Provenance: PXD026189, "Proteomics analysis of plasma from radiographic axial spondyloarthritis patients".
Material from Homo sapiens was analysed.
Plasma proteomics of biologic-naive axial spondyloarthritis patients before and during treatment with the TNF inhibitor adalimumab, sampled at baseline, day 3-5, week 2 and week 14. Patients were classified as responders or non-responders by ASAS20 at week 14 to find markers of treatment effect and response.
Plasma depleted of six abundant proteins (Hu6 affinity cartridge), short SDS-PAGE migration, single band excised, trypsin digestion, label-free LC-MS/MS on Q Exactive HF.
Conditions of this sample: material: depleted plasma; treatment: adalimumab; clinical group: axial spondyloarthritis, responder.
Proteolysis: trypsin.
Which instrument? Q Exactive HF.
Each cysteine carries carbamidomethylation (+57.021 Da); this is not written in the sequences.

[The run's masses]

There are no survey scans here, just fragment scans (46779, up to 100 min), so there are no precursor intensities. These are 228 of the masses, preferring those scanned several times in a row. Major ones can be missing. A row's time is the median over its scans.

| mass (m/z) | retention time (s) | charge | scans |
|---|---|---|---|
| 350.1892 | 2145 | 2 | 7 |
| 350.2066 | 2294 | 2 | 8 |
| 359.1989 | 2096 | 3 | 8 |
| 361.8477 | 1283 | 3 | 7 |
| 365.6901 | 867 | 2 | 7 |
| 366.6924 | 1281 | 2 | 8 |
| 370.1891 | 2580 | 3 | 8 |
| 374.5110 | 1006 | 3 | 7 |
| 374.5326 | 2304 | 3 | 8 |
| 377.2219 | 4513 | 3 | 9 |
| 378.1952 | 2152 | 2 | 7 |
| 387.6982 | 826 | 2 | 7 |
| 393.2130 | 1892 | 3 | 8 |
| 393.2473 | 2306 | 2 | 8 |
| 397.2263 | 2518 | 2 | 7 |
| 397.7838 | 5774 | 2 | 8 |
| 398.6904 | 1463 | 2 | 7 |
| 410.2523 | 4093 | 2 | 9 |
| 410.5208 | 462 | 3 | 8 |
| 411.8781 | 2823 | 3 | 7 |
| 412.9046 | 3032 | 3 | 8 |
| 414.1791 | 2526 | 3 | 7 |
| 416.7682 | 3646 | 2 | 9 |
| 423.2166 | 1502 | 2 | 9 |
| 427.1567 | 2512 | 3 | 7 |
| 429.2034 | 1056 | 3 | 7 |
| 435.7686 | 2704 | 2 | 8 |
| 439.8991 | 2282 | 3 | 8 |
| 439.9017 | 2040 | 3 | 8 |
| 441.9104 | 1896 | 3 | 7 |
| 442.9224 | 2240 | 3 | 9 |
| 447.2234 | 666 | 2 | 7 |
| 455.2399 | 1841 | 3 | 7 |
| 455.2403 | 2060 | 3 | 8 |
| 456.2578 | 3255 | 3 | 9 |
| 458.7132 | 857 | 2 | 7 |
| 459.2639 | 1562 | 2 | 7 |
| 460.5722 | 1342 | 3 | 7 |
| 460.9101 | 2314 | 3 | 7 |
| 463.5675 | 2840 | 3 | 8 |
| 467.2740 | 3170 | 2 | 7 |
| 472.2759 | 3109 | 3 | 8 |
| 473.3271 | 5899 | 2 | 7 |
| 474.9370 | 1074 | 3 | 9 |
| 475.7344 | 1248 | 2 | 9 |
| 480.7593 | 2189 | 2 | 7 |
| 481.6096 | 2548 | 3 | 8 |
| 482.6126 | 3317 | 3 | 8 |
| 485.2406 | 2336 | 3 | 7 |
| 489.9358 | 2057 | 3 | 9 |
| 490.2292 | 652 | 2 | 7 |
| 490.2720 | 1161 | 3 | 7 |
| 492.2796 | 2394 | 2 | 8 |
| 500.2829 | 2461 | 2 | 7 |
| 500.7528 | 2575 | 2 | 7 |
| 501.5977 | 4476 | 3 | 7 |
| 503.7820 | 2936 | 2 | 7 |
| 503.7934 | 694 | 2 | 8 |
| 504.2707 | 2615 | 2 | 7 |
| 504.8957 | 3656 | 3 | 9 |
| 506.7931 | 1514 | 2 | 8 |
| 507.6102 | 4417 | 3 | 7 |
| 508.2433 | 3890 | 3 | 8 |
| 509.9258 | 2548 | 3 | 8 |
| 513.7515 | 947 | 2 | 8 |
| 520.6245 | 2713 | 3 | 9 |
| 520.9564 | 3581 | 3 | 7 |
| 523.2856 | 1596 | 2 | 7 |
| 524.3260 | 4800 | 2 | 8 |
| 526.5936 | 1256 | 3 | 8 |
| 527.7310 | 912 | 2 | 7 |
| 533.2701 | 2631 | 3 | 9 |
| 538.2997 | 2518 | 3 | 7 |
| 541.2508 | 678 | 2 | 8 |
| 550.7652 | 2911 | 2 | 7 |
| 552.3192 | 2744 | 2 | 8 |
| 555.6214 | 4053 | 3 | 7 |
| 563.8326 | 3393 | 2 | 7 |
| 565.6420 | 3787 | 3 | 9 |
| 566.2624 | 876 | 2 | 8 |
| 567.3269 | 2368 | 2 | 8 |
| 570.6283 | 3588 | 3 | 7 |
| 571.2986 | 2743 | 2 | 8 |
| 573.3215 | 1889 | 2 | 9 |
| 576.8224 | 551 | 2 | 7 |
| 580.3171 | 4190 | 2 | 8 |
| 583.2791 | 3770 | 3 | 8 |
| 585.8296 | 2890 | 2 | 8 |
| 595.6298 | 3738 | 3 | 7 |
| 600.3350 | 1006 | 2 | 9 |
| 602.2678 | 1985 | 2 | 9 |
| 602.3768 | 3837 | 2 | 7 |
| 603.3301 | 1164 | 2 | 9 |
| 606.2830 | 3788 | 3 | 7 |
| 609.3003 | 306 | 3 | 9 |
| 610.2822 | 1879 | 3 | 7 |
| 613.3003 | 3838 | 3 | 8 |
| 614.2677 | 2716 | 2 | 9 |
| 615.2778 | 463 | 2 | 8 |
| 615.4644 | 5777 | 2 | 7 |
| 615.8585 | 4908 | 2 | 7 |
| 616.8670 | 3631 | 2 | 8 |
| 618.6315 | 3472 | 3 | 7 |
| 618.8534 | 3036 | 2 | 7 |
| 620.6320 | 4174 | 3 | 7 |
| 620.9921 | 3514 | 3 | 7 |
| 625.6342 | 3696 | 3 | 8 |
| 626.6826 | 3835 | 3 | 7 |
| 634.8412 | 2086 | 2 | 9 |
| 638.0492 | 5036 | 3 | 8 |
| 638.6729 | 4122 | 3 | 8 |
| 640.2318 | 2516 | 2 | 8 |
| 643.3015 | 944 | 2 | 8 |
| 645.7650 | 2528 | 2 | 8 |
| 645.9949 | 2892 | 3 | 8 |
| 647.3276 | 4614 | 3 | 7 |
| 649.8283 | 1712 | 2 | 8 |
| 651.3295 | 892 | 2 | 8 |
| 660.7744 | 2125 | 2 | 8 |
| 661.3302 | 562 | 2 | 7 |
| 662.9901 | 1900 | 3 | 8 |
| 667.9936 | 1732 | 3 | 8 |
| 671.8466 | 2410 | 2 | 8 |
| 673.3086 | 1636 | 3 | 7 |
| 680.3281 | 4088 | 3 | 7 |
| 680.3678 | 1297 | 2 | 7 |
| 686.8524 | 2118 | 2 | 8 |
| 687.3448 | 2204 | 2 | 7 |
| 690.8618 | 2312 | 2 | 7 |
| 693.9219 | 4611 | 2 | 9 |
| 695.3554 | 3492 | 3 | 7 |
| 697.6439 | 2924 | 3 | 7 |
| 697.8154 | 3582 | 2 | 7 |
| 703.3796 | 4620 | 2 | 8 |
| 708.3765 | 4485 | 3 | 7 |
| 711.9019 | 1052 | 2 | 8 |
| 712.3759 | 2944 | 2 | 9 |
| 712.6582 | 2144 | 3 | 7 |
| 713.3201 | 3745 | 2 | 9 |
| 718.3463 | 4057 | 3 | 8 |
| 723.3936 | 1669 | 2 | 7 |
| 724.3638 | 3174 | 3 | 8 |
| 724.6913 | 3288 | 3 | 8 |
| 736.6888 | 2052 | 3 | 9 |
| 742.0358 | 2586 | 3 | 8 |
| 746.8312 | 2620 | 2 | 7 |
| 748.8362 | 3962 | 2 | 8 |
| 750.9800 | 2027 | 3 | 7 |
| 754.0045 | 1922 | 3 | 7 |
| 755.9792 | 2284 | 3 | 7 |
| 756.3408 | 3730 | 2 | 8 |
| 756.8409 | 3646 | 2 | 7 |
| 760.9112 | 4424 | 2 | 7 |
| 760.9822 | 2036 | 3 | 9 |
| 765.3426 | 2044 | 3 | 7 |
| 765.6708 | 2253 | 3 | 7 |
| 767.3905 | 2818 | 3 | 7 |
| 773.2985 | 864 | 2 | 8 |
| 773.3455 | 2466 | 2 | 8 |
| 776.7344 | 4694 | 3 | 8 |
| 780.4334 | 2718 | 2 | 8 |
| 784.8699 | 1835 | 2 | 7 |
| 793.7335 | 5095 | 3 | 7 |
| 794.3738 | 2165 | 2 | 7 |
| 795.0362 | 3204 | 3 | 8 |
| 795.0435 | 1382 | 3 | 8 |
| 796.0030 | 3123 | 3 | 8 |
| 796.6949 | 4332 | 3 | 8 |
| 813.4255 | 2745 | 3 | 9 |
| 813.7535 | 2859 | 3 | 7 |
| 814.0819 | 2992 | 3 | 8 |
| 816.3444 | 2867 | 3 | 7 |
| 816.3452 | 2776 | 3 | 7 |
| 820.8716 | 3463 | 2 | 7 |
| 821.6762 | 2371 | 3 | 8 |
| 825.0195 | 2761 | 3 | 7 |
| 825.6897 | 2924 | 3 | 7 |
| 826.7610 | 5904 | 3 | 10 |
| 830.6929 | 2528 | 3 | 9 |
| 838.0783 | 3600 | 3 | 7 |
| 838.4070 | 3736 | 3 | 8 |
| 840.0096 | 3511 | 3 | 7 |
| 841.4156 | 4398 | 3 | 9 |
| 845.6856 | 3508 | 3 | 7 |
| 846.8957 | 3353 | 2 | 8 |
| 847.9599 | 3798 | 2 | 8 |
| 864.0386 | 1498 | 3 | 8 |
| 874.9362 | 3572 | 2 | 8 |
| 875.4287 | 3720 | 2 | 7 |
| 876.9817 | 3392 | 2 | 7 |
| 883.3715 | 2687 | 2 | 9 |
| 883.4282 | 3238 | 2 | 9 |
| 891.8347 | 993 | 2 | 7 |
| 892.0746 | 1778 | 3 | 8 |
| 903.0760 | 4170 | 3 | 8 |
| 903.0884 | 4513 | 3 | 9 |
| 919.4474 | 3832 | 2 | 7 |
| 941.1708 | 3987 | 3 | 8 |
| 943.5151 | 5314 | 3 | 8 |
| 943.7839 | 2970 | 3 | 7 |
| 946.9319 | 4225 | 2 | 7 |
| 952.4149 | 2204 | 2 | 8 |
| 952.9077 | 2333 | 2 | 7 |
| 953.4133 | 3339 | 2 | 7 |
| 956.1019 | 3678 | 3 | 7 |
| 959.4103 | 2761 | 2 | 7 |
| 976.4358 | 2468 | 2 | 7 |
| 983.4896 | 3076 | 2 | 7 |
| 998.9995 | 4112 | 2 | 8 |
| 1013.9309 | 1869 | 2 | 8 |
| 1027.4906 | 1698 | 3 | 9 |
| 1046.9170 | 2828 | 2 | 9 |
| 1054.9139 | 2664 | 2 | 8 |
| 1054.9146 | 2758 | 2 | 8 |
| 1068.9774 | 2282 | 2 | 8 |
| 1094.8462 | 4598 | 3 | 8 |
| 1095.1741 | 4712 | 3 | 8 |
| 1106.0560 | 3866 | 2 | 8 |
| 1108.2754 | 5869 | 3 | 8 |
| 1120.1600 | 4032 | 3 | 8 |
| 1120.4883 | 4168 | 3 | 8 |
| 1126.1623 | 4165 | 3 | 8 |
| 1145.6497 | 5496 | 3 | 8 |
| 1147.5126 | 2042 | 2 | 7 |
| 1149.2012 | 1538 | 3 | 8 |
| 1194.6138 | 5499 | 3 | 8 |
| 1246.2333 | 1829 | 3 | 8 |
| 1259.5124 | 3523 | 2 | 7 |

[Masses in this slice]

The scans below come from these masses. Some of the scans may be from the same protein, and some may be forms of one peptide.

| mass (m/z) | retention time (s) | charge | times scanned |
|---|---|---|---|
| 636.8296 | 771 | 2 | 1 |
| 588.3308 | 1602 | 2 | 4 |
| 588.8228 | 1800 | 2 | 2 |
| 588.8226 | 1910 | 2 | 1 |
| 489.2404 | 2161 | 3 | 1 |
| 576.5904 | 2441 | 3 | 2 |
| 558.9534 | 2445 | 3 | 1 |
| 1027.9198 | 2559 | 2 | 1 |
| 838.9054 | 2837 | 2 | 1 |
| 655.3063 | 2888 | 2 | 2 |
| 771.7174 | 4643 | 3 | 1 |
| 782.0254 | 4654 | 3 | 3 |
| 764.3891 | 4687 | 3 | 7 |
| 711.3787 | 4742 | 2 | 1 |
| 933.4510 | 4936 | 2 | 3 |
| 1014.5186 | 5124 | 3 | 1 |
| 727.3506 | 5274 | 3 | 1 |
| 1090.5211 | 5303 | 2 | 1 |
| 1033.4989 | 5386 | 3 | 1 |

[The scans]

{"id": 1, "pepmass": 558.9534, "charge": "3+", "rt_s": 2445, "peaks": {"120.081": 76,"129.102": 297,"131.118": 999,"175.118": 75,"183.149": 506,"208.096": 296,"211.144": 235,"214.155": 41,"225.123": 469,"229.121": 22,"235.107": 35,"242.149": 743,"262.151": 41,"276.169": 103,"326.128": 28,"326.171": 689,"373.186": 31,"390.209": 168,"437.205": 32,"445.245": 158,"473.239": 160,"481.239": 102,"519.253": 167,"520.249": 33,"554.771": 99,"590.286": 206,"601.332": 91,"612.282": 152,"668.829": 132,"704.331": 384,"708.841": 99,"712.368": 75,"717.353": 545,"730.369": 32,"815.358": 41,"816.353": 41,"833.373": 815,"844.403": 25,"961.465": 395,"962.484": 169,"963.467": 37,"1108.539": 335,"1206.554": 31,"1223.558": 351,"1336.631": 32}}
Suggested sequence: LQPLDFKENAEQSR
Estimated confidence: near certain
From: Antithrombin-III (SERPINC1, P01008)
Identified fragments:
- imm(F), 120.081
- y1, 175.118
- int. PL-CO, 183.149
- int. PL, 211.144
- a2, 214.155
- b2-NH3, 225.123
- b2, 242.149
- y2, 262.151
- int. FK, 276.169
- int. PLD, 326.171
- y3-NH3, 373.186
- y3, 390.209
- int. PLDF, 473.239
- y8^2+, 481.239
- y4, 519.253
- y9^2+, 554.771
- y5, 590.286
- int. PLDFK, 601.332
- y10^2+, 612.282
- y11^2+, 668.829
- y6, 704.331
- y12-NH3^2+, 708.841
- y12^2+, 717.353
- y7-H2O, 815.358
- y7-NH3, 816.353
- y7, 833.373
- y8, 961.465
- y9, 1108.539
- y10-NH3, 1206.554
- y10, 1223.558
- y11, 1336.631

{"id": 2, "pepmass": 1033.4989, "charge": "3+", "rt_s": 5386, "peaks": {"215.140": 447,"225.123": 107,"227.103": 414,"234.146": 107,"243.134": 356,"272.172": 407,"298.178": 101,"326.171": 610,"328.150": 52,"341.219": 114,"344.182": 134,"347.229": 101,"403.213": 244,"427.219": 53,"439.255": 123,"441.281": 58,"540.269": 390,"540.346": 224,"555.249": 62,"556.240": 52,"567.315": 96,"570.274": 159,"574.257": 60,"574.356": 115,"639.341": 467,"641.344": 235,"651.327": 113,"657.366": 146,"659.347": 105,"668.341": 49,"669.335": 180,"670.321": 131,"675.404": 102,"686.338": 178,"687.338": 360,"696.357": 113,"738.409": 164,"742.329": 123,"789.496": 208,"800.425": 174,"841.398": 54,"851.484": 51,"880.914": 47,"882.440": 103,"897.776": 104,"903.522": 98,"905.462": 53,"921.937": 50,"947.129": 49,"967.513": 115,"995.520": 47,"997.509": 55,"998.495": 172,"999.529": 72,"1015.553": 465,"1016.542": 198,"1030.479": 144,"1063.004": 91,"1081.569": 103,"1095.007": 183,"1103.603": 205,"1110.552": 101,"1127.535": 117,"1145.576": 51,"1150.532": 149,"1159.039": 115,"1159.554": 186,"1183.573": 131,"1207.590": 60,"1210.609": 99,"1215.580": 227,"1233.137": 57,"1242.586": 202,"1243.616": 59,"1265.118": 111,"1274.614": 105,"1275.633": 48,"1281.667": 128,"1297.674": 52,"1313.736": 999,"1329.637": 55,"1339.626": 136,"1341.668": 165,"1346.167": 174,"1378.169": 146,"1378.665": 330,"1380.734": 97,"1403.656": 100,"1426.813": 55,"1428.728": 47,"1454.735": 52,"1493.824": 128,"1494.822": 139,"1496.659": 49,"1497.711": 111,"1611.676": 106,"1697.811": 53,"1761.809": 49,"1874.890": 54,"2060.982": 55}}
Suggested sequence: ELTPEVLQEWLDELEEM[Oxidation]M[Oxidation]LVVHMPR
Estimated confidence: near certain
From: Antithrombin-III (SERPINC1, P01008)
Identified fragments:
- a2, 215.140
- b2-H2O, 225.123
- b2, 243.134
- y2, 272.172
- b3-H2O, 326.171
- int. TPE, 328.150
- int. VLQ, 341.219
- b3, 344.182
- y3, 403.213
- int. TPEV, 427.219
- int. PEVL, 439.255
- y4, 540.269
- int. PEVLQ, 567.315
- b5, 570.274
- y5, 639.341
- b6-H2O, 651.327
- b6, 669.335
- int. PEVLQE, 696.357
- y6, 738.409
- y7, 851.484
- y14^2+, 880.914
- y16-CH4SO^2+, 998.495
- y16^2+, 1030.479
- y17-CH4SO^2+, 1063.004
- y9-CH4SO, 1081.569
- y17^2+, 1095.007
- y9, 1145.576
- y18-NH3^2+, 1150.532
- y18^2+, 1159.039
- b10-H2O, 1207.590
- y10-CH4SO, 1210.609
- y19^2+, 1215.580
- y20^2+, 1265.118
- y10, 1274.614
- y21^2+, 1329.637
- b22-H2O^2+, 1339.626
- y22-CH4SO^2+, 1346.167
- y22^2+, 1378.169
- y22^2+ isotope, 1378.665
- y11, 1403.656

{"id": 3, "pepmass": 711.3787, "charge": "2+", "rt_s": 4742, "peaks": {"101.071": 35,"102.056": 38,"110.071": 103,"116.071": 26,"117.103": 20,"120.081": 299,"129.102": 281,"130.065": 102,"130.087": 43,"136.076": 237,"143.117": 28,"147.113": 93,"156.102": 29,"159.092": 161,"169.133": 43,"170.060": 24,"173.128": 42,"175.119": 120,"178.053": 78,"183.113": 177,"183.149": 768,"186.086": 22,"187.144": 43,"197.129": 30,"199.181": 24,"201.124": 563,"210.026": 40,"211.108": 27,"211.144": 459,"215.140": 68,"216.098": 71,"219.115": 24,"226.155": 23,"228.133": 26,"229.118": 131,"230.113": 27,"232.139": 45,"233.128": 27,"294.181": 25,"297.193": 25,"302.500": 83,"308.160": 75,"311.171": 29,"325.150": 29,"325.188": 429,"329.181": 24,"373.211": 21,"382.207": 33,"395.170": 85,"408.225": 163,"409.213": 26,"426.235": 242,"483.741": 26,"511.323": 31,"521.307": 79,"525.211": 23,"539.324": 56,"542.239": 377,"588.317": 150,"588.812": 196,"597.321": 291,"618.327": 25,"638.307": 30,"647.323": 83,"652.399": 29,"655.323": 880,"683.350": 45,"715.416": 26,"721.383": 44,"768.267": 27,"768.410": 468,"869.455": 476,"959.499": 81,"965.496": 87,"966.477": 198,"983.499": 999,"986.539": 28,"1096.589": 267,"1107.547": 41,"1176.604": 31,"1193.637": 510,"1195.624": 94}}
Suggested sequence: EVPLNTIIFM[Dioxidation]GR
Estimated confidence: very likely
From: Antithrombin-III (SERPINC1, P01008)
Identified fragments:
- a1, 102.056
- imm(F), 120.081
- int. VP-CO, 169.133
- y1, 175.119
- int. PL-CO, 183.149
- int. TI-CO, 187.144
- int. VP, 197.129
- a2, 201.124
- b2-H2O, 211.108
- int. PL, 211.144
- int. TI, 215.140
- int. NT, 216.098
- int. LN, 228.133
- b2, 229.118
- y2, 232.139
- b3-H2O, 308.160
- int. LNT-H2O, 311.171
- int. PLN, 325.188
- int. LNT, 329.181
- y3, 395.170
- int. PLNT, 426.235
- y8-NH3^2+, 483.741
- y4-NH3, 525.211
- y4, 542.239
- y10-H2O^2+, 588.317
- y10-NH3^2+, 588.812
- y10^2+, 597.321
- int. PLNTII, 652.399
- y5, 655.323
- y6, 768.410
- y7, 869.455
- y8-H2O, 965.496
- y8-NH3, 966.477
- y8, 983.499
- y9, 1096.589
- y10-NH3, 1176.604
- y10, 1193.637

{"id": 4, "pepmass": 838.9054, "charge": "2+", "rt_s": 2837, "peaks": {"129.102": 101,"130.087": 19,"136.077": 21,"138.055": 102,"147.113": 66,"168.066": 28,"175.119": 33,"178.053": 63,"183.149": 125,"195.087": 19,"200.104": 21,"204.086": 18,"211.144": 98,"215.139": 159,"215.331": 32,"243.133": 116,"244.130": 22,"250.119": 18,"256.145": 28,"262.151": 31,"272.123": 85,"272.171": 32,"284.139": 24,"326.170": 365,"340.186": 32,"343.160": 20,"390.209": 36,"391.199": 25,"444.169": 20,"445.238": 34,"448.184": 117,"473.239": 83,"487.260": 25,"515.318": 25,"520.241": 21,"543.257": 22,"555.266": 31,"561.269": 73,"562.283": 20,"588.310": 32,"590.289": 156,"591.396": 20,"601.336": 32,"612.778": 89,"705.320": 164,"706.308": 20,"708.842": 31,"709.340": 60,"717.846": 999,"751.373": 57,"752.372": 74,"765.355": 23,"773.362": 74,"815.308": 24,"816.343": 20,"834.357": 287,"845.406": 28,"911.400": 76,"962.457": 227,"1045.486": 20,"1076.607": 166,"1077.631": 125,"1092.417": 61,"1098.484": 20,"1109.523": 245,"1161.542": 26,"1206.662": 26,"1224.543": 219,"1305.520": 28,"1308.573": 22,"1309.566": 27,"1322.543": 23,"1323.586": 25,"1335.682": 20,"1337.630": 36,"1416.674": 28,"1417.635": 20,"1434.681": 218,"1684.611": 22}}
Against scan 1, this peptide measures about 1.96 Da heavier. Recurring here: scan 1's y1, y2, y3 and y5.
Suggested sequence: LQ[Deamidated]PLDFKEN[Deamidated]AEQSR
Estimated confidence: very likely
Next best: LQ[Deamidated]PLDFKENAEQ[Deamidated]SR (long shot)
From: Antithrombin-III (SERPINC1, P01008)
Identified fragments under the best match:
- y1, 175.119
- int. PL-CO, 183.149
- int. PL, 211.144
- a2, 215.139
- b2, 243.133
- y2, 262.151
- int. PLD, 326.170
- b3, 340.186
- y3, 390.209
- int. DFK, 391.199
- int. N[Deamidated]AEQ, 444.169
- int. PLDF, 473.239
- int. DFKE, 520.241
- y9^2+, 555.266
- y5, 590.289
- int. PLDFK, 601.336
- y10^2+, 612.778
- y6, 705.320
- y12-H2O^2+, 708.842
- y12-NH3^2+, 709.340
- y12^2+, 717.846
- y13-H2O^2+, 773.362
- y7-H2O, 816.343
- y7, 834.357
- y8, 962.457
- y9, 1109.523
- y10, 1224.543
- y11, 1337.630
- y12-H2O, 1416.674
- y12, 1434.681

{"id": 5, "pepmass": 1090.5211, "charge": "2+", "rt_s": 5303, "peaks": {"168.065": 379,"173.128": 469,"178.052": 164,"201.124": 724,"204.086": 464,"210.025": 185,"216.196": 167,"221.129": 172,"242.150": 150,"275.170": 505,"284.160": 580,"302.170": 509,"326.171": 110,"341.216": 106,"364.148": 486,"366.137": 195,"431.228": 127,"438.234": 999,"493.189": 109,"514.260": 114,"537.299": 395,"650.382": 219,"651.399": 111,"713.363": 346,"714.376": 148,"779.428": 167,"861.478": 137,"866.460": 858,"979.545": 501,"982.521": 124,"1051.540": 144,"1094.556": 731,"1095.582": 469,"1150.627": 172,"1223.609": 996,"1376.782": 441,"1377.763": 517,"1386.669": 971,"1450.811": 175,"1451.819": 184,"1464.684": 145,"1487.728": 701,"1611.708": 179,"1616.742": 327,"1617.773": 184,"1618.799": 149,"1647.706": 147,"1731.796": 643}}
Suggested sequence: SLTFN[Deamidated]ETYQ[Deamidated]DISELVYGAK
Estimated confidence: very likely
From: Antithrombin-III (SERPINC1, P01008)
Identified fragments:
- a2, 173.128
- b2, 201.124
- y3, 275.170
- b3-H2O, 284.160
- b3, 302.170
- int. TFN[Deamidated], 364.148
- b4-H2O, 431.228
- y4, 438.234
- int. TFN[Deamidated]E, 493.189
- y5, 537.299
- y6, 650.382
- y7, 779.428
- y8, 866.460
- y9, 979.545
- y10, 1094.556
- y11, 1223.609
- y12, 1386.669
- y13, 1487.728
- y14, 1616.742
- y15, 1731.796

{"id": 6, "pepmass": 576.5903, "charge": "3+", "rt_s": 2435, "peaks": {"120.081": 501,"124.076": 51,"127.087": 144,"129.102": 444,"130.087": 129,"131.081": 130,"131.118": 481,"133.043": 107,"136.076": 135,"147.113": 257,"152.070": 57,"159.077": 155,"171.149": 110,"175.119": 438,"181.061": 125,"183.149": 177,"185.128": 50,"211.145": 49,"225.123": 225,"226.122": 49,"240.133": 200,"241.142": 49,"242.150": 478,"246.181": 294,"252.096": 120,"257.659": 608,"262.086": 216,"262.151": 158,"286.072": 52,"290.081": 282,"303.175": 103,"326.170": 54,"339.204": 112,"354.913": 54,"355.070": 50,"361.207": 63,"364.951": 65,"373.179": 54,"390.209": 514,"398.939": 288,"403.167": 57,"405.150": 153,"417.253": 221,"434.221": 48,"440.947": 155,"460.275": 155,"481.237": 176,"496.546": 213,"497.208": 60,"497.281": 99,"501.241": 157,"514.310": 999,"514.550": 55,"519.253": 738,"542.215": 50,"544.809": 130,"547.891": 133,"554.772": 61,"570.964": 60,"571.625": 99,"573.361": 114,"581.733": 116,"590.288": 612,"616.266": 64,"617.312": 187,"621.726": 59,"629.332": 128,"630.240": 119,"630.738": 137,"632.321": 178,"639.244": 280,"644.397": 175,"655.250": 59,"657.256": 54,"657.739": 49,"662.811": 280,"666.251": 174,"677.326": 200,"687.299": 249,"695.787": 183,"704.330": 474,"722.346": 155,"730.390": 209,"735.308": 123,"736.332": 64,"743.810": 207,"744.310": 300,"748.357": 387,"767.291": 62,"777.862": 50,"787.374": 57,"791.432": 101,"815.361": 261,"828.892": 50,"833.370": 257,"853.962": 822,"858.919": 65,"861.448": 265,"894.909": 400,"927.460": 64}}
Relative to scan 1, this peptide measures about 52.91 Da heavier. Recurring here: that scan's y2, y3, y4, y5, y6, y7, y8^2+ and y9^2+. Moved by the same mass, divided by the ion's charge: that scan's y12^2+ to 743.810.
Suggested sequence: LQPLDFKENAEQSR, carrying an iron(III) ion in place of three protons (+52.911 Da) at an undetermined site
Estimated confidence: very likely
From: Antithrombin-III (SERPINC1, P01008)
Identified fragments:
- imm(F), 120.081
- y1, 175.119
- b2-NH3, 225.123
- b2, 242.150
- y2, 262.151
- b3, 339.204
- y3-NH3, 373.179
- y3, 390.209
- y8^2+, 481.237
- y4-H2O, 501.241
- y4, 519.253
- y9^2+, 554.772
- y5, 590.288
- y6-NH3, 687.299
- y6, 704.330
- y12^2+, 743.810
- y12^2+ isotope, 744.310
- b6, 767.291
- y7-H2O, 815.361
- y7, 833.370

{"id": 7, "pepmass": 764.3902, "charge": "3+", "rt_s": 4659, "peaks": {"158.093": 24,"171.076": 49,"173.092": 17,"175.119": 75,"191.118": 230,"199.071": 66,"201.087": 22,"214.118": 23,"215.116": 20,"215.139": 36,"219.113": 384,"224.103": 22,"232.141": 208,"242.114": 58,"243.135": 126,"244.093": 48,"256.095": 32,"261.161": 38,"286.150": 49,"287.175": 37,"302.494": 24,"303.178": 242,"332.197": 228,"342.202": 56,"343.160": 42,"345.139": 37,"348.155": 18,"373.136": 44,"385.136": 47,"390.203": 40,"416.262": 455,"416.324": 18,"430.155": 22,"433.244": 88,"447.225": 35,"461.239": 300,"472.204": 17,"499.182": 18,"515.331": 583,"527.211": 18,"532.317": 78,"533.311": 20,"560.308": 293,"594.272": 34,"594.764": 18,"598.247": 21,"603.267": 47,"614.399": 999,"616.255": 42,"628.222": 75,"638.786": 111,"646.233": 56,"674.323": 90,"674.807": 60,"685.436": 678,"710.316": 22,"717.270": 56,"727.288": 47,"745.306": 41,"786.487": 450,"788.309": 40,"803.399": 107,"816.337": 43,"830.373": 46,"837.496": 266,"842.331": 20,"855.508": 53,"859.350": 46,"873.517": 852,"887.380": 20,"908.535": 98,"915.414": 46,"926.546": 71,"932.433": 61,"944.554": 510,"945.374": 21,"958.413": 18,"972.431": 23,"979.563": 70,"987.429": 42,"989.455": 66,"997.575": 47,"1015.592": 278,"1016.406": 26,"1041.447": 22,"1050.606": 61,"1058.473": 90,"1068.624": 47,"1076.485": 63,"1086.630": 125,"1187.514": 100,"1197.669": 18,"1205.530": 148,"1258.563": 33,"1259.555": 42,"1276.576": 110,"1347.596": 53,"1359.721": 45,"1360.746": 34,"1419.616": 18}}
Suggested sequence: AFLEVNEEGSEAAASTAVVIAGR
Estimated confidence: near certain
From: Antithrombin-III (SERPINC1, P01008)
Identified fragments:
- y1-NH3, 158.093
- int. TA, 173.092
- y1, 175.119
- a2, 191.118
- int. EA, 201.087
- int. VN, 214.118
- y2-NH3, 215.116
- int. LE-CO, 215.139
- b2, 219.113
- y2, 232.141
- int. LE, 243.135
- int. NE, 244.093
- int. FL, 261.161
- y3-NH3, 286.150
- y3, 303.178
- b3, 332.197
- int. LEV, 342.202
- int. EVN, 343.160
- int. GSEA, 345.139
- int. NEE, 373.136
- int. FLE, 390.203
- y4, 416.262
- int. NEEG, 430.155
- a4, 433.244
- b4, 461.239
- int. EVNE, 472.204
- y5, 515.331
- a5, 532.317
- b5, 560.308
- y6, 614.399
- y7, 685.436
- y8, 786.487
- b7, 803.399
- y9-H2O, 855.508
- y9, 873.517
- b8-NH3, 915.414
- y10-H2O, 926.546
- b8, 932.433
- y10, 944.554
- b9-NH3, 972.431
- b9, 989.455
- y11-H2O, 997.575
- y11, 1015.592
- b10-H2O, 1058.473
- y12-H2O, 1068.624
- b10, 1076.485
- y12, 1086.630
- b11-H2O, 1187.514
- y13-H2O, 1197.669
- b11, 1205.530
- b12-H2O, 1258.563
- b12-NH3, 1259.555
- b12, 1276.576
- b13, 1347.596
- y15, 1359.721

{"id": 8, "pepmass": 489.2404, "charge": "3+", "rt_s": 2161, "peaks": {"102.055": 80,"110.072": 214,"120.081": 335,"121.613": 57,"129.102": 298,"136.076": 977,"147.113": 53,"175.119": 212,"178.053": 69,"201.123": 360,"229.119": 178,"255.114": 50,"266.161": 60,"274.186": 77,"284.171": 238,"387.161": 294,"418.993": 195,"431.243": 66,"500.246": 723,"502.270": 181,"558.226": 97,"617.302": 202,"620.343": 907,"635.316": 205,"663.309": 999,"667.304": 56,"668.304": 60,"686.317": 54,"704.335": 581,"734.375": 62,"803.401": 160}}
Suggested sequence: RDDLYVSDAFHK
Estimated confidence: near certain
From: Antithrombin-III (SERPINC1, P01008)
Identified fragments:
- imm(H), 110.072
- imm(F), 120.081
- y1-H2O, 129.102
- imm(Y), 136.076
- y1, 147.113
- int. DL-CO, 201.123
- int. DL, 229.119
- y2-H2O, 266.161
- y2, 284.171
- b3, 387.161
- y3, 431.243
- b4, 500.246
- y4, 502.270
- y5, 617.302
- a5, 635.316
- b5, 663.309
- y6-H2O, 686.317
- y6, 704.335
- y7, 803.401

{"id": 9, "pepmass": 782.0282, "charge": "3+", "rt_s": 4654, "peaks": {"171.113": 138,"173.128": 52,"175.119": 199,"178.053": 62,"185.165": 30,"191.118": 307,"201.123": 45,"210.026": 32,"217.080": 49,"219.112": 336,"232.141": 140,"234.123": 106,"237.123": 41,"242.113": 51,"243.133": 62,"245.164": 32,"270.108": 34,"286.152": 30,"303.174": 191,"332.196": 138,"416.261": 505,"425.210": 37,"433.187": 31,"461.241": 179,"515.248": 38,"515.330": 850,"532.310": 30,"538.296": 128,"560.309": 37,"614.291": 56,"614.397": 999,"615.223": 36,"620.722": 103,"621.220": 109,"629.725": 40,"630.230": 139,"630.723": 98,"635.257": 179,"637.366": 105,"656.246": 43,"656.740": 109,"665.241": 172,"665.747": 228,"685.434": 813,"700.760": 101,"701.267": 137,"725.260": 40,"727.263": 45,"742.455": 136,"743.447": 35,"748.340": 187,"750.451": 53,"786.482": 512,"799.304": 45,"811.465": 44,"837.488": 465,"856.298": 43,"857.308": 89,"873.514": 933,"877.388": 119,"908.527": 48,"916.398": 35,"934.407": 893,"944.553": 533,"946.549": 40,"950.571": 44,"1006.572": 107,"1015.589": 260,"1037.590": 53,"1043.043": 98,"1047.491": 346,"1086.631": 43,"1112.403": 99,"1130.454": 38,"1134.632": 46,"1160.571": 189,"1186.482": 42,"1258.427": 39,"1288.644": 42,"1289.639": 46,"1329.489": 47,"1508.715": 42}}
Against scan 7, this peptide measures about 52.91 Da heavier. Shared peaks include scan 7's y5, y6, y7, y8, y9, y10, y11 and y12. Shifted by that mass: that scan's b7 to 856.298, b11 to 1258.427, b12 to 1329.489.
Suggested sequence: AFLEVNEEGSEAAASTAVVIAGR, carrying an iron(III) ion in place of three protons (+52.911 Da) at an undetermined site
Estimated confidence: very likely
From: Antithrombin-III (SERPINC1, P01008)
Identified fragments:
- int. AV, 171.113
- y1, 175.119
- a2, 191.118
- int. SE, 217.080
- b2, 219.112
- y2, 232.141
- int. LE, 243.133
- y3-NH3, 286.152
- y3, 303.174
- b3, 332.196
- y4, 416.261
- b4, 461.241
- y5, 515.330
- a5, 532.310
- b5, 560.309
- y6, 614.397
- y7, 685.434
- y8, 786.482
- b7, 856.298
- y9, 873.514
- y10, 944.553
- y11, 1015.589
- y12, 1086.631
- b11, 1258.427
- b12, 1329.489

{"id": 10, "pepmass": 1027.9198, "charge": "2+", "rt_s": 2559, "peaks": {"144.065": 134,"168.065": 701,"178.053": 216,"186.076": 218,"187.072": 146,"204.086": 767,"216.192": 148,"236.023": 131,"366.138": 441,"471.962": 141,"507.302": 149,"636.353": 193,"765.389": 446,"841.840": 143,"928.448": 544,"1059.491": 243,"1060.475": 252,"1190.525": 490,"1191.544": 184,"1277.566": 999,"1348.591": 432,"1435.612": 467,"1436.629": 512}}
Suggested sequence: ADGESCSASMMYQ[Deamidated]EGKFR
Estimated confidence: near certain
From: Antithrombin-III (SERPINC1, P01008)
Identified fragments:
- b2, 187.072
- y4, 507.302
- y5, 636.353
- y6, 765.389
- y14^2+, 841.840
- y7, 928.448
- y8, 1059.491
- y9, 1190.525
- y10, 1277.566
- y11, 1348.591
- y12, 1435.612

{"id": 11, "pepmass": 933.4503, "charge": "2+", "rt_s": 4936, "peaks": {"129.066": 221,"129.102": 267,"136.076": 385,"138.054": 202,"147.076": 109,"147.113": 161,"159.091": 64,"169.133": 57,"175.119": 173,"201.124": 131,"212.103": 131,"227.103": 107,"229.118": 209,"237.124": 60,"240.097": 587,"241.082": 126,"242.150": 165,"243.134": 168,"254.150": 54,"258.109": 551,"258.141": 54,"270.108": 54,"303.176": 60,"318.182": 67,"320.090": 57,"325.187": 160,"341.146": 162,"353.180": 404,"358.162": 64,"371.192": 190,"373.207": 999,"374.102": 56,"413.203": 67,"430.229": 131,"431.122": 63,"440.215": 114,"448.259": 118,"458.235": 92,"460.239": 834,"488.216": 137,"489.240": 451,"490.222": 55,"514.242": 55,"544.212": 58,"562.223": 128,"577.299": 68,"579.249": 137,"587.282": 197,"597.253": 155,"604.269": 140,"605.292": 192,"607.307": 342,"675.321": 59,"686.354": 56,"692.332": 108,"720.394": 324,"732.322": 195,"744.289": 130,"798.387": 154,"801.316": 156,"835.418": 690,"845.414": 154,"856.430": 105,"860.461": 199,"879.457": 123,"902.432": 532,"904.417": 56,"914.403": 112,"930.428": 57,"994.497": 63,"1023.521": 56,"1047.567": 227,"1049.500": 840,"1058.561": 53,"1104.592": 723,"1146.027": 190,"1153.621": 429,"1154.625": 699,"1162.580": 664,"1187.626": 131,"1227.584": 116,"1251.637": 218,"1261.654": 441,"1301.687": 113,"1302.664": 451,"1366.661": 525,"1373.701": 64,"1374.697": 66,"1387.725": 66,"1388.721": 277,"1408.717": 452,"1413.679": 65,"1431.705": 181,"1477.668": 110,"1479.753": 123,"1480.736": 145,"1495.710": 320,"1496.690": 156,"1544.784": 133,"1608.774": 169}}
Suggested sequence: EQLQ[Deamidated]DM[Oxidation]GLVDLFSPEK
Estimated confidence: near certain
From: Antithrombin-III (SERPINC1, P01008)
Identified fragments:
- y1-H2O, 129.102
- y1, 147.113
- b2-H2O, 240.097
- b2-NH3, 241.082
- b2, 258.109
- y2-H2O, 258.141
- int. DM[Oxidation]G, 320.090
- b3-H2O, 353.180
- int. LQ[Deamidated]D, 358.162
- b3, 371.192
- y3, 373.207
- y4, 460.239
- b5-H2O, 597.253
- y5, 607.307
- y12-NH3^2+, 675.321
- y6, 720.394
- b6-H2O, 744.289
- b7-H2O, 801.316
- y7, 835.418
- b8-H2O, 914.403
- y9, 1047.567
- y10, 1104.592
- y11-CH4SO, 1187.626
- y11, 1251.637
- y12-CH4SO, 1302.664
- y12, 1366.661
- y13-CH4SO, 1431.705
- y13-H2O, 1477.668
- y13, 1495.710
- y14-CH4SO, 1544.784
- y14, 1608.774

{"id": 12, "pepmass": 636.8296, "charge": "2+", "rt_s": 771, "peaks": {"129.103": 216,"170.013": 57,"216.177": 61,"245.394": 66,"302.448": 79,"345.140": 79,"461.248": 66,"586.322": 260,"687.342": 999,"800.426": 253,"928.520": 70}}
Suggested sequence: SEQKIPEATNR
Estimated confidence: very likely
From: Antithrombin-III (SERPINC1, P01008)
Identified fragments:
- b3, 345.140
- y4, 461.248
- b5, 586.322
- y6, 687.342
- y7, 800.426
- y8, 928.520

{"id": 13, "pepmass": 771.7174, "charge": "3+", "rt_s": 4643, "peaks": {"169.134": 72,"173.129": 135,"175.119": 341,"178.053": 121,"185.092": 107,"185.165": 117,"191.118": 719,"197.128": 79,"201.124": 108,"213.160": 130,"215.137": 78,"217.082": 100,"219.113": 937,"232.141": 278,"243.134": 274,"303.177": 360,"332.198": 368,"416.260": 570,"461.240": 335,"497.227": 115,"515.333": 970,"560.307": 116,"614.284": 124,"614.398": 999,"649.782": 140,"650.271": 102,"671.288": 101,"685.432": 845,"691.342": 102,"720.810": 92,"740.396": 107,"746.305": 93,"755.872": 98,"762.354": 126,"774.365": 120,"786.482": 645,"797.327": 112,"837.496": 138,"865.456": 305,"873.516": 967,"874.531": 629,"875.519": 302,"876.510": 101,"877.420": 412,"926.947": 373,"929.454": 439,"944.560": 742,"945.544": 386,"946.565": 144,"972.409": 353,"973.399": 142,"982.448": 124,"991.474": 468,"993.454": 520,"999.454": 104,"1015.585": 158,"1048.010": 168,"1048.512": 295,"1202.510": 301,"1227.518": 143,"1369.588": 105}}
Compared with scan 7, the neutral mass is about 21.98 Da heavier. Shared peaks include that scan's y4, y5, y6, y7, y8, y9, y10 and y11. Moved by the same mass: scan 7's b11 to 1227.518, b13 to 1369.588.
Suggested sequence: AFLEVNEEGSEAAASTAVVIAGR and a sodium ion in place of a proton (+21.982 Da), position not fixed by the fragments
Estimated confidence: very likely
From: Antithrombin-III (SERPINC1, P01008)
Identified fragments:
- y1, 175.119
- int. VI-CO, 185.165
- a2, 191.118
- int. VI, 213.160
- int. LE-CO, 215.137
- int. SE, 217.082
- b2, 219.113
- y2, 232.141
- int. LE, 243.134
- y3, 303.177
- b3, 332.198
- y4, 416.260
- b4, 461.240
- y5, 515.333
- b5, 560.307
- y6, 614.398
- y7, 685.432
- y16^2+, 755.872
- y8, 786.482
- y9, 873.516
- y18^2+, 877.420
- y19^2+, 926.947
- y10, 944.560
- y20^2+, 991.474
- y11, 1015.585
- y21^2+, 1048.010
- y21^2+ isotope, 1048.512
- b11, 1227.518
- b13, 1369.588

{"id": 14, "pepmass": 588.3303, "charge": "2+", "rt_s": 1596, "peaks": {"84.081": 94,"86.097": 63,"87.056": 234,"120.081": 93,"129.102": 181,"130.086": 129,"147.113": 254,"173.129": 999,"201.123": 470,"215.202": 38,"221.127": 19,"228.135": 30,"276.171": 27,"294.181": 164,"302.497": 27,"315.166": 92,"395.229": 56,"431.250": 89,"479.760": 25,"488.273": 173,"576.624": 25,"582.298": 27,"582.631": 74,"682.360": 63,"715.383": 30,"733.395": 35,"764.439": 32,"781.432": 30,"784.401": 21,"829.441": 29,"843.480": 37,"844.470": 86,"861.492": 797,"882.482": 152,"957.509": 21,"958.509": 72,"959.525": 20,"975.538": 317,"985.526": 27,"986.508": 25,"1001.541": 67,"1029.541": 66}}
Suggested sequence: SLNPNRVTFK
Estimated confidence: near certain
From: Antithrombin-III (SERPINC1, P01008)
Identified fragments:
- imm(K-NH3), 84.081
- imm(L/I), 86.097
- imm(N), 87.056
- imm(F), 120.081
- y1-H2O, 129.102
- y1-NH3, 130.086
- y1, 147.113
- a2, 173.129
- b2, 201.123
- int. LN, 228.135
- y2-H2O, 276.171
- y2, 294.181
- b3, 315.166
- y3, 395.229
- y7^2+, 431.250
- y8-NH3^2+, 479.760
- y8^2+, 488.273
- b6, 682.360
- y6, 764.439
- b7, 781.432
- y7-H2O, 843.480
- y7-NH3, 844.470
- y7, 861.492
- b8, 882.482
- y8-NH3, 958.509
- y8, 975.538
- b9, 1029.541

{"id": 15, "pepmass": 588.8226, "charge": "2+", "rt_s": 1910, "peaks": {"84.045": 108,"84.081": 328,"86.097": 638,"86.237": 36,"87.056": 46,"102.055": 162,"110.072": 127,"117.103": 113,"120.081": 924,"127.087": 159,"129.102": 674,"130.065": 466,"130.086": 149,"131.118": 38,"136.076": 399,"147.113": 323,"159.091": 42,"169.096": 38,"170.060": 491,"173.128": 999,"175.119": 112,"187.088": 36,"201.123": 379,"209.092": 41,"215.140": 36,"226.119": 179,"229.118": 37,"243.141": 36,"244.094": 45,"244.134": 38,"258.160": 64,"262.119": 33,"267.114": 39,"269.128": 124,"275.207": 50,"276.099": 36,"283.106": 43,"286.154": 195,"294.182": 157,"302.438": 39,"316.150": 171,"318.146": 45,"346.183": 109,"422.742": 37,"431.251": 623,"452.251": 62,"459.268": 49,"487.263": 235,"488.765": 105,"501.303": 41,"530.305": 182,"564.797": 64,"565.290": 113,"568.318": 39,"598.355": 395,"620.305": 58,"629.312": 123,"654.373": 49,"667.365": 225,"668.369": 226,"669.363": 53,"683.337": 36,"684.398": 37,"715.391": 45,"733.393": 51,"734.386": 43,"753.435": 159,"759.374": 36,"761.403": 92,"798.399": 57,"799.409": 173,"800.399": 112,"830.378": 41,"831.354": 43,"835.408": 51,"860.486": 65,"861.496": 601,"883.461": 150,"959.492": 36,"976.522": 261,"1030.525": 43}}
Compared with scan 14, this peptide measures about 0.98 Da heavier. Shared peaks include scan 14's b2, y1, y2, y7 and y7^2+. Moved by the same mass: that scan's b3 to 316.150, b6 to 683.337, b8 to 883.461, b9 to 1030.525, y8 to 976.522.
Suggested sequence: SLN[Deamidated]PNRVTFK
Estimated confidence: near certain
From: Antithrombin-III (SERPINC1, P01008)
Identified fragments:
- imm(K-NH3), 84.081
- imm(L/I), 86.097
- imm(N), 87.056
- imm(F), 120.081
- y1-H2O, 129.102
- y1-NH3, 130.086
- y1, 147.113
- a2, 173.128
- b2, 201.123
- int. LN[Deamidated], 229.118
- y2, 294.182
- b3, 316.150
- y7-NH3^2+, 422.742
- y7^2+, 431.251
- y8^2+, 488.765
- int. PNRVT, 568.318
- b6, 683.337
- int. PNRVTF, 715.391
- y7, 861.496
- b8, 883.461
- y8-NH3, 959.492
- y8, 976.522
- b9, 1030.525

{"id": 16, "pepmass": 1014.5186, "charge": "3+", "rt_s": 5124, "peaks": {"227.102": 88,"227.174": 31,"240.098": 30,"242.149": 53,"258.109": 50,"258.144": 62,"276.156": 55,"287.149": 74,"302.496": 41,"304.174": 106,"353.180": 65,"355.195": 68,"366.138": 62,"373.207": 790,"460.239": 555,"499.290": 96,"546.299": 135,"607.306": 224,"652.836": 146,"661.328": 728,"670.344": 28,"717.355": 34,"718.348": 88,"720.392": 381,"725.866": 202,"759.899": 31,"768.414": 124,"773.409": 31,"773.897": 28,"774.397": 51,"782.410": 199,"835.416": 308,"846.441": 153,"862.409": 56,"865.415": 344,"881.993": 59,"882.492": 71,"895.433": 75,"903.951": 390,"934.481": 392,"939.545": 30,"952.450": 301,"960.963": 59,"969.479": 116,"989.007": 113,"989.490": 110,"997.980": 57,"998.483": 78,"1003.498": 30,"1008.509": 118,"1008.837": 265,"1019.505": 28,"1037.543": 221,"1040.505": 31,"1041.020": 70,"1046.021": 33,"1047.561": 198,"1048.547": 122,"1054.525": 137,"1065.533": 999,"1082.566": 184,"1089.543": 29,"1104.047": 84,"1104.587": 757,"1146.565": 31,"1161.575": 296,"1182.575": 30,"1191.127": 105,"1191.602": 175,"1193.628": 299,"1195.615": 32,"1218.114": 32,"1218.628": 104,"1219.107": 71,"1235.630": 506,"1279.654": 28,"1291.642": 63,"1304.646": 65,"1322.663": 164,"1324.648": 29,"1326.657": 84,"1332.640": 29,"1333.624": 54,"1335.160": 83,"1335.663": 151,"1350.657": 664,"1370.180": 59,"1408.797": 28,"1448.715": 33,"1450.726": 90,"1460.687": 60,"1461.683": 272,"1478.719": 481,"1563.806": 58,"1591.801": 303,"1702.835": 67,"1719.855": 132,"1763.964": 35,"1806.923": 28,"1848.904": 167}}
Against scan 11, the neutral mass is about 1175.65 Da heavier. Shared peaks include that scan's y3, y4, y5, y6, y7, y9 and y10.
Suggested sequence: FRIEDGFSLKEQLQDMGLVDLFSPEK
Estimated confidence: near certain
From: Antithrombin-III (SERPINC1, P01008)
Identified fragments:
- int. PE, 227.102
- int. EQ-H2O, 240.098
- int. QL, 242.149
- int. EQ, 258.109
- y2-H2O, 258.144
- y2, 276.156
- b2-NH3, 287.149
- b2, 304.174
- y3-H2O, 355.195
- y3, 373.207
- y4, 460.239
- b4, 546.299
- y5, 607.306
- b11-H2O^2+, 652.836
- b5, 661.328
- b12-NH3^2+, 717.355
- b6, 718.348
- y6, 720.392
- b12^2+, 725.866
- b13-H2O^2+, 773.409
- b13-NH3^2+, 773.897
- b13-NH3^2+ isotope, 774.397
- b13^2+, 782.410
- y7, 835.416
- b14^2+, 846.441
- b7, 865.415
- b15-NH3^2+, 895.433
- b15^2+, 903.951
- y8, 934.481
- b8, 952.450
- b16-NH3^2+, 960.963
- b16^2+, 969.479
- y17^2+, 989.007
- b17^2+, 997.980
- b17^2+ isotope, 998.483
- precursor-H2O^3+, 1008.509
- precursor-NH3^3+, 1008.837
- a9, 1037.543
- b18-NH3^2+, 1046.021
- y9, 1047.561
- b18^2+, 1054.525
- b9, 1065.533
- b19^2+, 1104.047
- y10, 1104.587
- b20^2+, 1161.575
- y21-NH3^2+, 1182.575
- b10, 1193.628
- b21^2+, 1218.114
- y11, 1235.630
- b22^2+, 1291.642
- b11-H2O, 1304.646
- b11, 1322.663
- b23-NH3^2+, 1326.657
- y12-H2O, 1332.640
- y12-NH3, 1333.624
- b23^2+, 1335.160
- b23^2+ isotope, 1335.663
- y12, 1350.657
- b12, 1450.726
- y13-H2O, 1460.687
- y13-NH3, 1461.683
- y13, 1478.719
- b13, 1563.806
- y14, 1591.801
- y15-NH3, 1702.835
- y15, 1719.855
- b15, 1806.923
- y16, 1848.904

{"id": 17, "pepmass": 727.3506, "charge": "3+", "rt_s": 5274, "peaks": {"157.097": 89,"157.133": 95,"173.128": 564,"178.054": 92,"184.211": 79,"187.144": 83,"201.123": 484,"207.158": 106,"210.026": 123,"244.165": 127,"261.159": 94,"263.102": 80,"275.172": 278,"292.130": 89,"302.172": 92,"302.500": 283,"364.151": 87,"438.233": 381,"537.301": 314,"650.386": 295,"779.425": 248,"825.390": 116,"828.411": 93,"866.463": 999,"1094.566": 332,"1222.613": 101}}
Suggested sequence: SLTFN[Deamidated]ETYQDISELVYGAK selected as M+1
Estimated confidence: likely
Next best: SLTFNETYQ[Deamidated]DISELVYGAK selected as M+1 (long shot); SLTFN[Deamidated]ETYQ[Deamidated]DISELVYGAK (long shot)
From: Antithrombin-III (SERPINC1, P01008)
Identified fragments under the best match:
- a2, 173.128
- b2, 201.123
- int. FN[Deamidated], 263.102
- y3, 275.172
- int. YQ, 292.130
- b3, 302.172
- int. TFN[Deamidated], 364.151
- y4, 438.233
- y5, 537.301
- y6, 650.386
- y7, 779.425
- y8, 866.463
- y10, 1094.566
- y11, 1222.613

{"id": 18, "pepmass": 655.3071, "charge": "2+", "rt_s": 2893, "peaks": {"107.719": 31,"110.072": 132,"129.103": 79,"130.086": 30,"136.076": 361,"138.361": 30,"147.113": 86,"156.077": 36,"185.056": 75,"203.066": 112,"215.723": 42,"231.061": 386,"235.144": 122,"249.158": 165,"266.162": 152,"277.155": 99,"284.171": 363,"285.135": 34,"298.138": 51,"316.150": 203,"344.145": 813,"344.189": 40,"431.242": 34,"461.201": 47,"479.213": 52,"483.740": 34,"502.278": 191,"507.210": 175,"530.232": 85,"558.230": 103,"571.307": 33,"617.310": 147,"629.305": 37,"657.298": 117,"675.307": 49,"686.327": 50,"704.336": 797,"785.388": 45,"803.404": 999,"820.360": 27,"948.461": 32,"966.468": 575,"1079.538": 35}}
Compared with scan 8, the neutral mass is about 156.10 Da lighter. Recurring here: that scan's y1, y2, y3, y4, y5, y6 and y7. Shifted by that mass: that scan's b3 to 231.061 (b2 here), b4 to 344.145 (b3 here), b5 to 507.210 (b4 here).
Suggested sequence: DDLYVSDAFHK
Estimated confidence: near certain
From: Antithrombin-III (SERPINC1, P01008)
Identified fragments:
- imm(H), 110.072
- y1-H2O, 129.103
- y1-NH3, 130.086
- imm(Y), 136.076
- y1, 147.113
- a2, 203.066
- b2, 231.061
- int. LY-CO, 249.158
- y2-H2O, 266.162
- int. LY, 277.155
- y2, 284.171
- int. FH, 285.135
- a3, 316.150
- b3, 344.145
- y3, 431.242
- a4, 479.213
- y8^2+, 483.740
- y4, 502.278
- b4, 507.210
- y5, 617.310
- y6-H2O, 686.327
- y6, 704.336
- y7-H2O, 785.388
- y7, 803.404
- y8-H2O, 948.461
- y8, 966.468

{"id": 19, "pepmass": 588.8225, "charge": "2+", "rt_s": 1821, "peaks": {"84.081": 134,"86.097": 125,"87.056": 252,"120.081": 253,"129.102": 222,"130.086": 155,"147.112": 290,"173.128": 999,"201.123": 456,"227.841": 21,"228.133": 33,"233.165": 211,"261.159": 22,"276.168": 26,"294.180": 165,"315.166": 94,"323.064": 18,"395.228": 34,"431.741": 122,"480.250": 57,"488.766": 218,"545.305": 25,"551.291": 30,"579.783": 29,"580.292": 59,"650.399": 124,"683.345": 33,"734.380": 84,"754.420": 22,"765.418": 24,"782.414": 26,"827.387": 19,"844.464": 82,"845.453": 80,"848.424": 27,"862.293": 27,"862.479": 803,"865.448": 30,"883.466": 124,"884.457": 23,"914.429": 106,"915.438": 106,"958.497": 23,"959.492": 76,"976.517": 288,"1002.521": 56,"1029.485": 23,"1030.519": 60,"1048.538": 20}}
The same precursor as scan 15. A modification may sit on another residue here, which would move the fragments between the two sites. Recurring here: scan 15's b2, b6, b8, b9, y1, y2, y8 and y8^2+.
Suggested sequence: SLNPN[Deamidated]RVTFK
Estimated confidence: near certain
From: Antithrombin-III (SERPINC1, P01008)
Identified fragments:
- imm(K-NH3), 84.081
- imm(L/I), 86.097
- imm(N), 87.056
- imm(F), 120.081
- y1-H2O, 129.102
- y1-NH3, 130.086
- y1, 147.112
- a2, 173.128
- b2, 201.123
- int. LN, 228.133
- y2-H2O, 276.168
- y2, 294.180
- b3, 315.166
- y3, 395.228
- y7^2+, 431.741
- y8-NH3^2+, 480.250
- y8^2+, 488.766
- y9^2+, 545.305
- y5, 650.399
- b6, 683.345
- a7, 754.420
- y6, 765.418
- b7, 782.414
- y7-H2O, 844.464
- y7-NH3, 845.453
- y7, 862.479
- b8-H2O, 865.448
- b8, 883.466
- y8-NH3, 959.492
- y8, 976.517
- b9, 1030.519

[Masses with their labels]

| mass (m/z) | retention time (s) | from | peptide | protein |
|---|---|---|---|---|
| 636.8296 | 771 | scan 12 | SEQKIPEATNR | SERPINC1 |
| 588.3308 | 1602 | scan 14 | SLNPNRVTFK | SERPINC1 |
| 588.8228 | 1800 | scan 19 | SLNPN[Deamidated]RVTFK | SERPINC1 |
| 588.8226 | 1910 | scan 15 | SLN[Deamidated]PNRVTFK | SERPINC1 |
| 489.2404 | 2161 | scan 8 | RDDLYVSDAFHK | SERPINC1 |
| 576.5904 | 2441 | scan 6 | LQPLDFKENAEQSR + an iron(III) ion in place of three protons (+52.911 Da) (site open) | SERPINC1 |
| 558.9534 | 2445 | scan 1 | LQPLDFKENAEQSR | SERPINC1 |
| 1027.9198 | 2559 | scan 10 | ADGESCSASMMYQ[Deamidated]EGKFR | SERPINC1 |
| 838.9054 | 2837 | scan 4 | LQ[Deamidated]PLDFKEN[Deamidated]AEQSR (site uncertain) | SERPINC1 |
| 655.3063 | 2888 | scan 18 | DDLYVSDAFHK | SERPINC1 |
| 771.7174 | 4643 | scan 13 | AFLEVNEEGSEAAASTAVVIAGR, carrying a sodium ion in place of a proton (+21.982 Da) at an undetermined site | SERPINC1 |
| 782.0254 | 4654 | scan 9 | AFLEVNEEGSEAAASTAVVIAGR plus an iron(III) ion in place of three protons (+52.911 Da), site not determined | SERPINC1 |
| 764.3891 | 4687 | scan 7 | AFLEVNEEGSEAAASTAVVIAGR | SERPINC1 |
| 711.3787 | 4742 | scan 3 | EVPLNTIIFM[Dioxidation]GR | SERPINC1 |
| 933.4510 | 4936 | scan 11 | EQLQ[Deamidated]DM[Oxidation]GLVDLFSPEK | SERPINC1 |
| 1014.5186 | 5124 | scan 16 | FRIEDGFSLKEQLQDMGLVDLFSPEK | SERPINC1 |
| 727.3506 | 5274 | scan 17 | SLTFN[Deamidated]ETYQDISELVYGAK selected as M+1 (uncertain) | SERPINC1 |
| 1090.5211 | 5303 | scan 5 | SLTFN[Deamidated]ETYQ[Deamidated]DISELVYGAK | SERPINC1 |
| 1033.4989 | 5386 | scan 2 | ELTPEVLQEWLDELEEM[Oxidation]M[Oxidation]LVVHMPR | SERPINC1 |

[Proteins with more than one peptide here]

- Scans 1, 2, 3, 4, 5, 6, 7, 8, 9, 10, 11, 12, 13, 14, 15, 16, 17, 18 and 19: 12 peptides of Antithrombin-III (SERPINC1, P01008). These scans cover residues 68-78, 183-215, 274-291, 330-380, 391-435 and 446-457 of its 464 residues.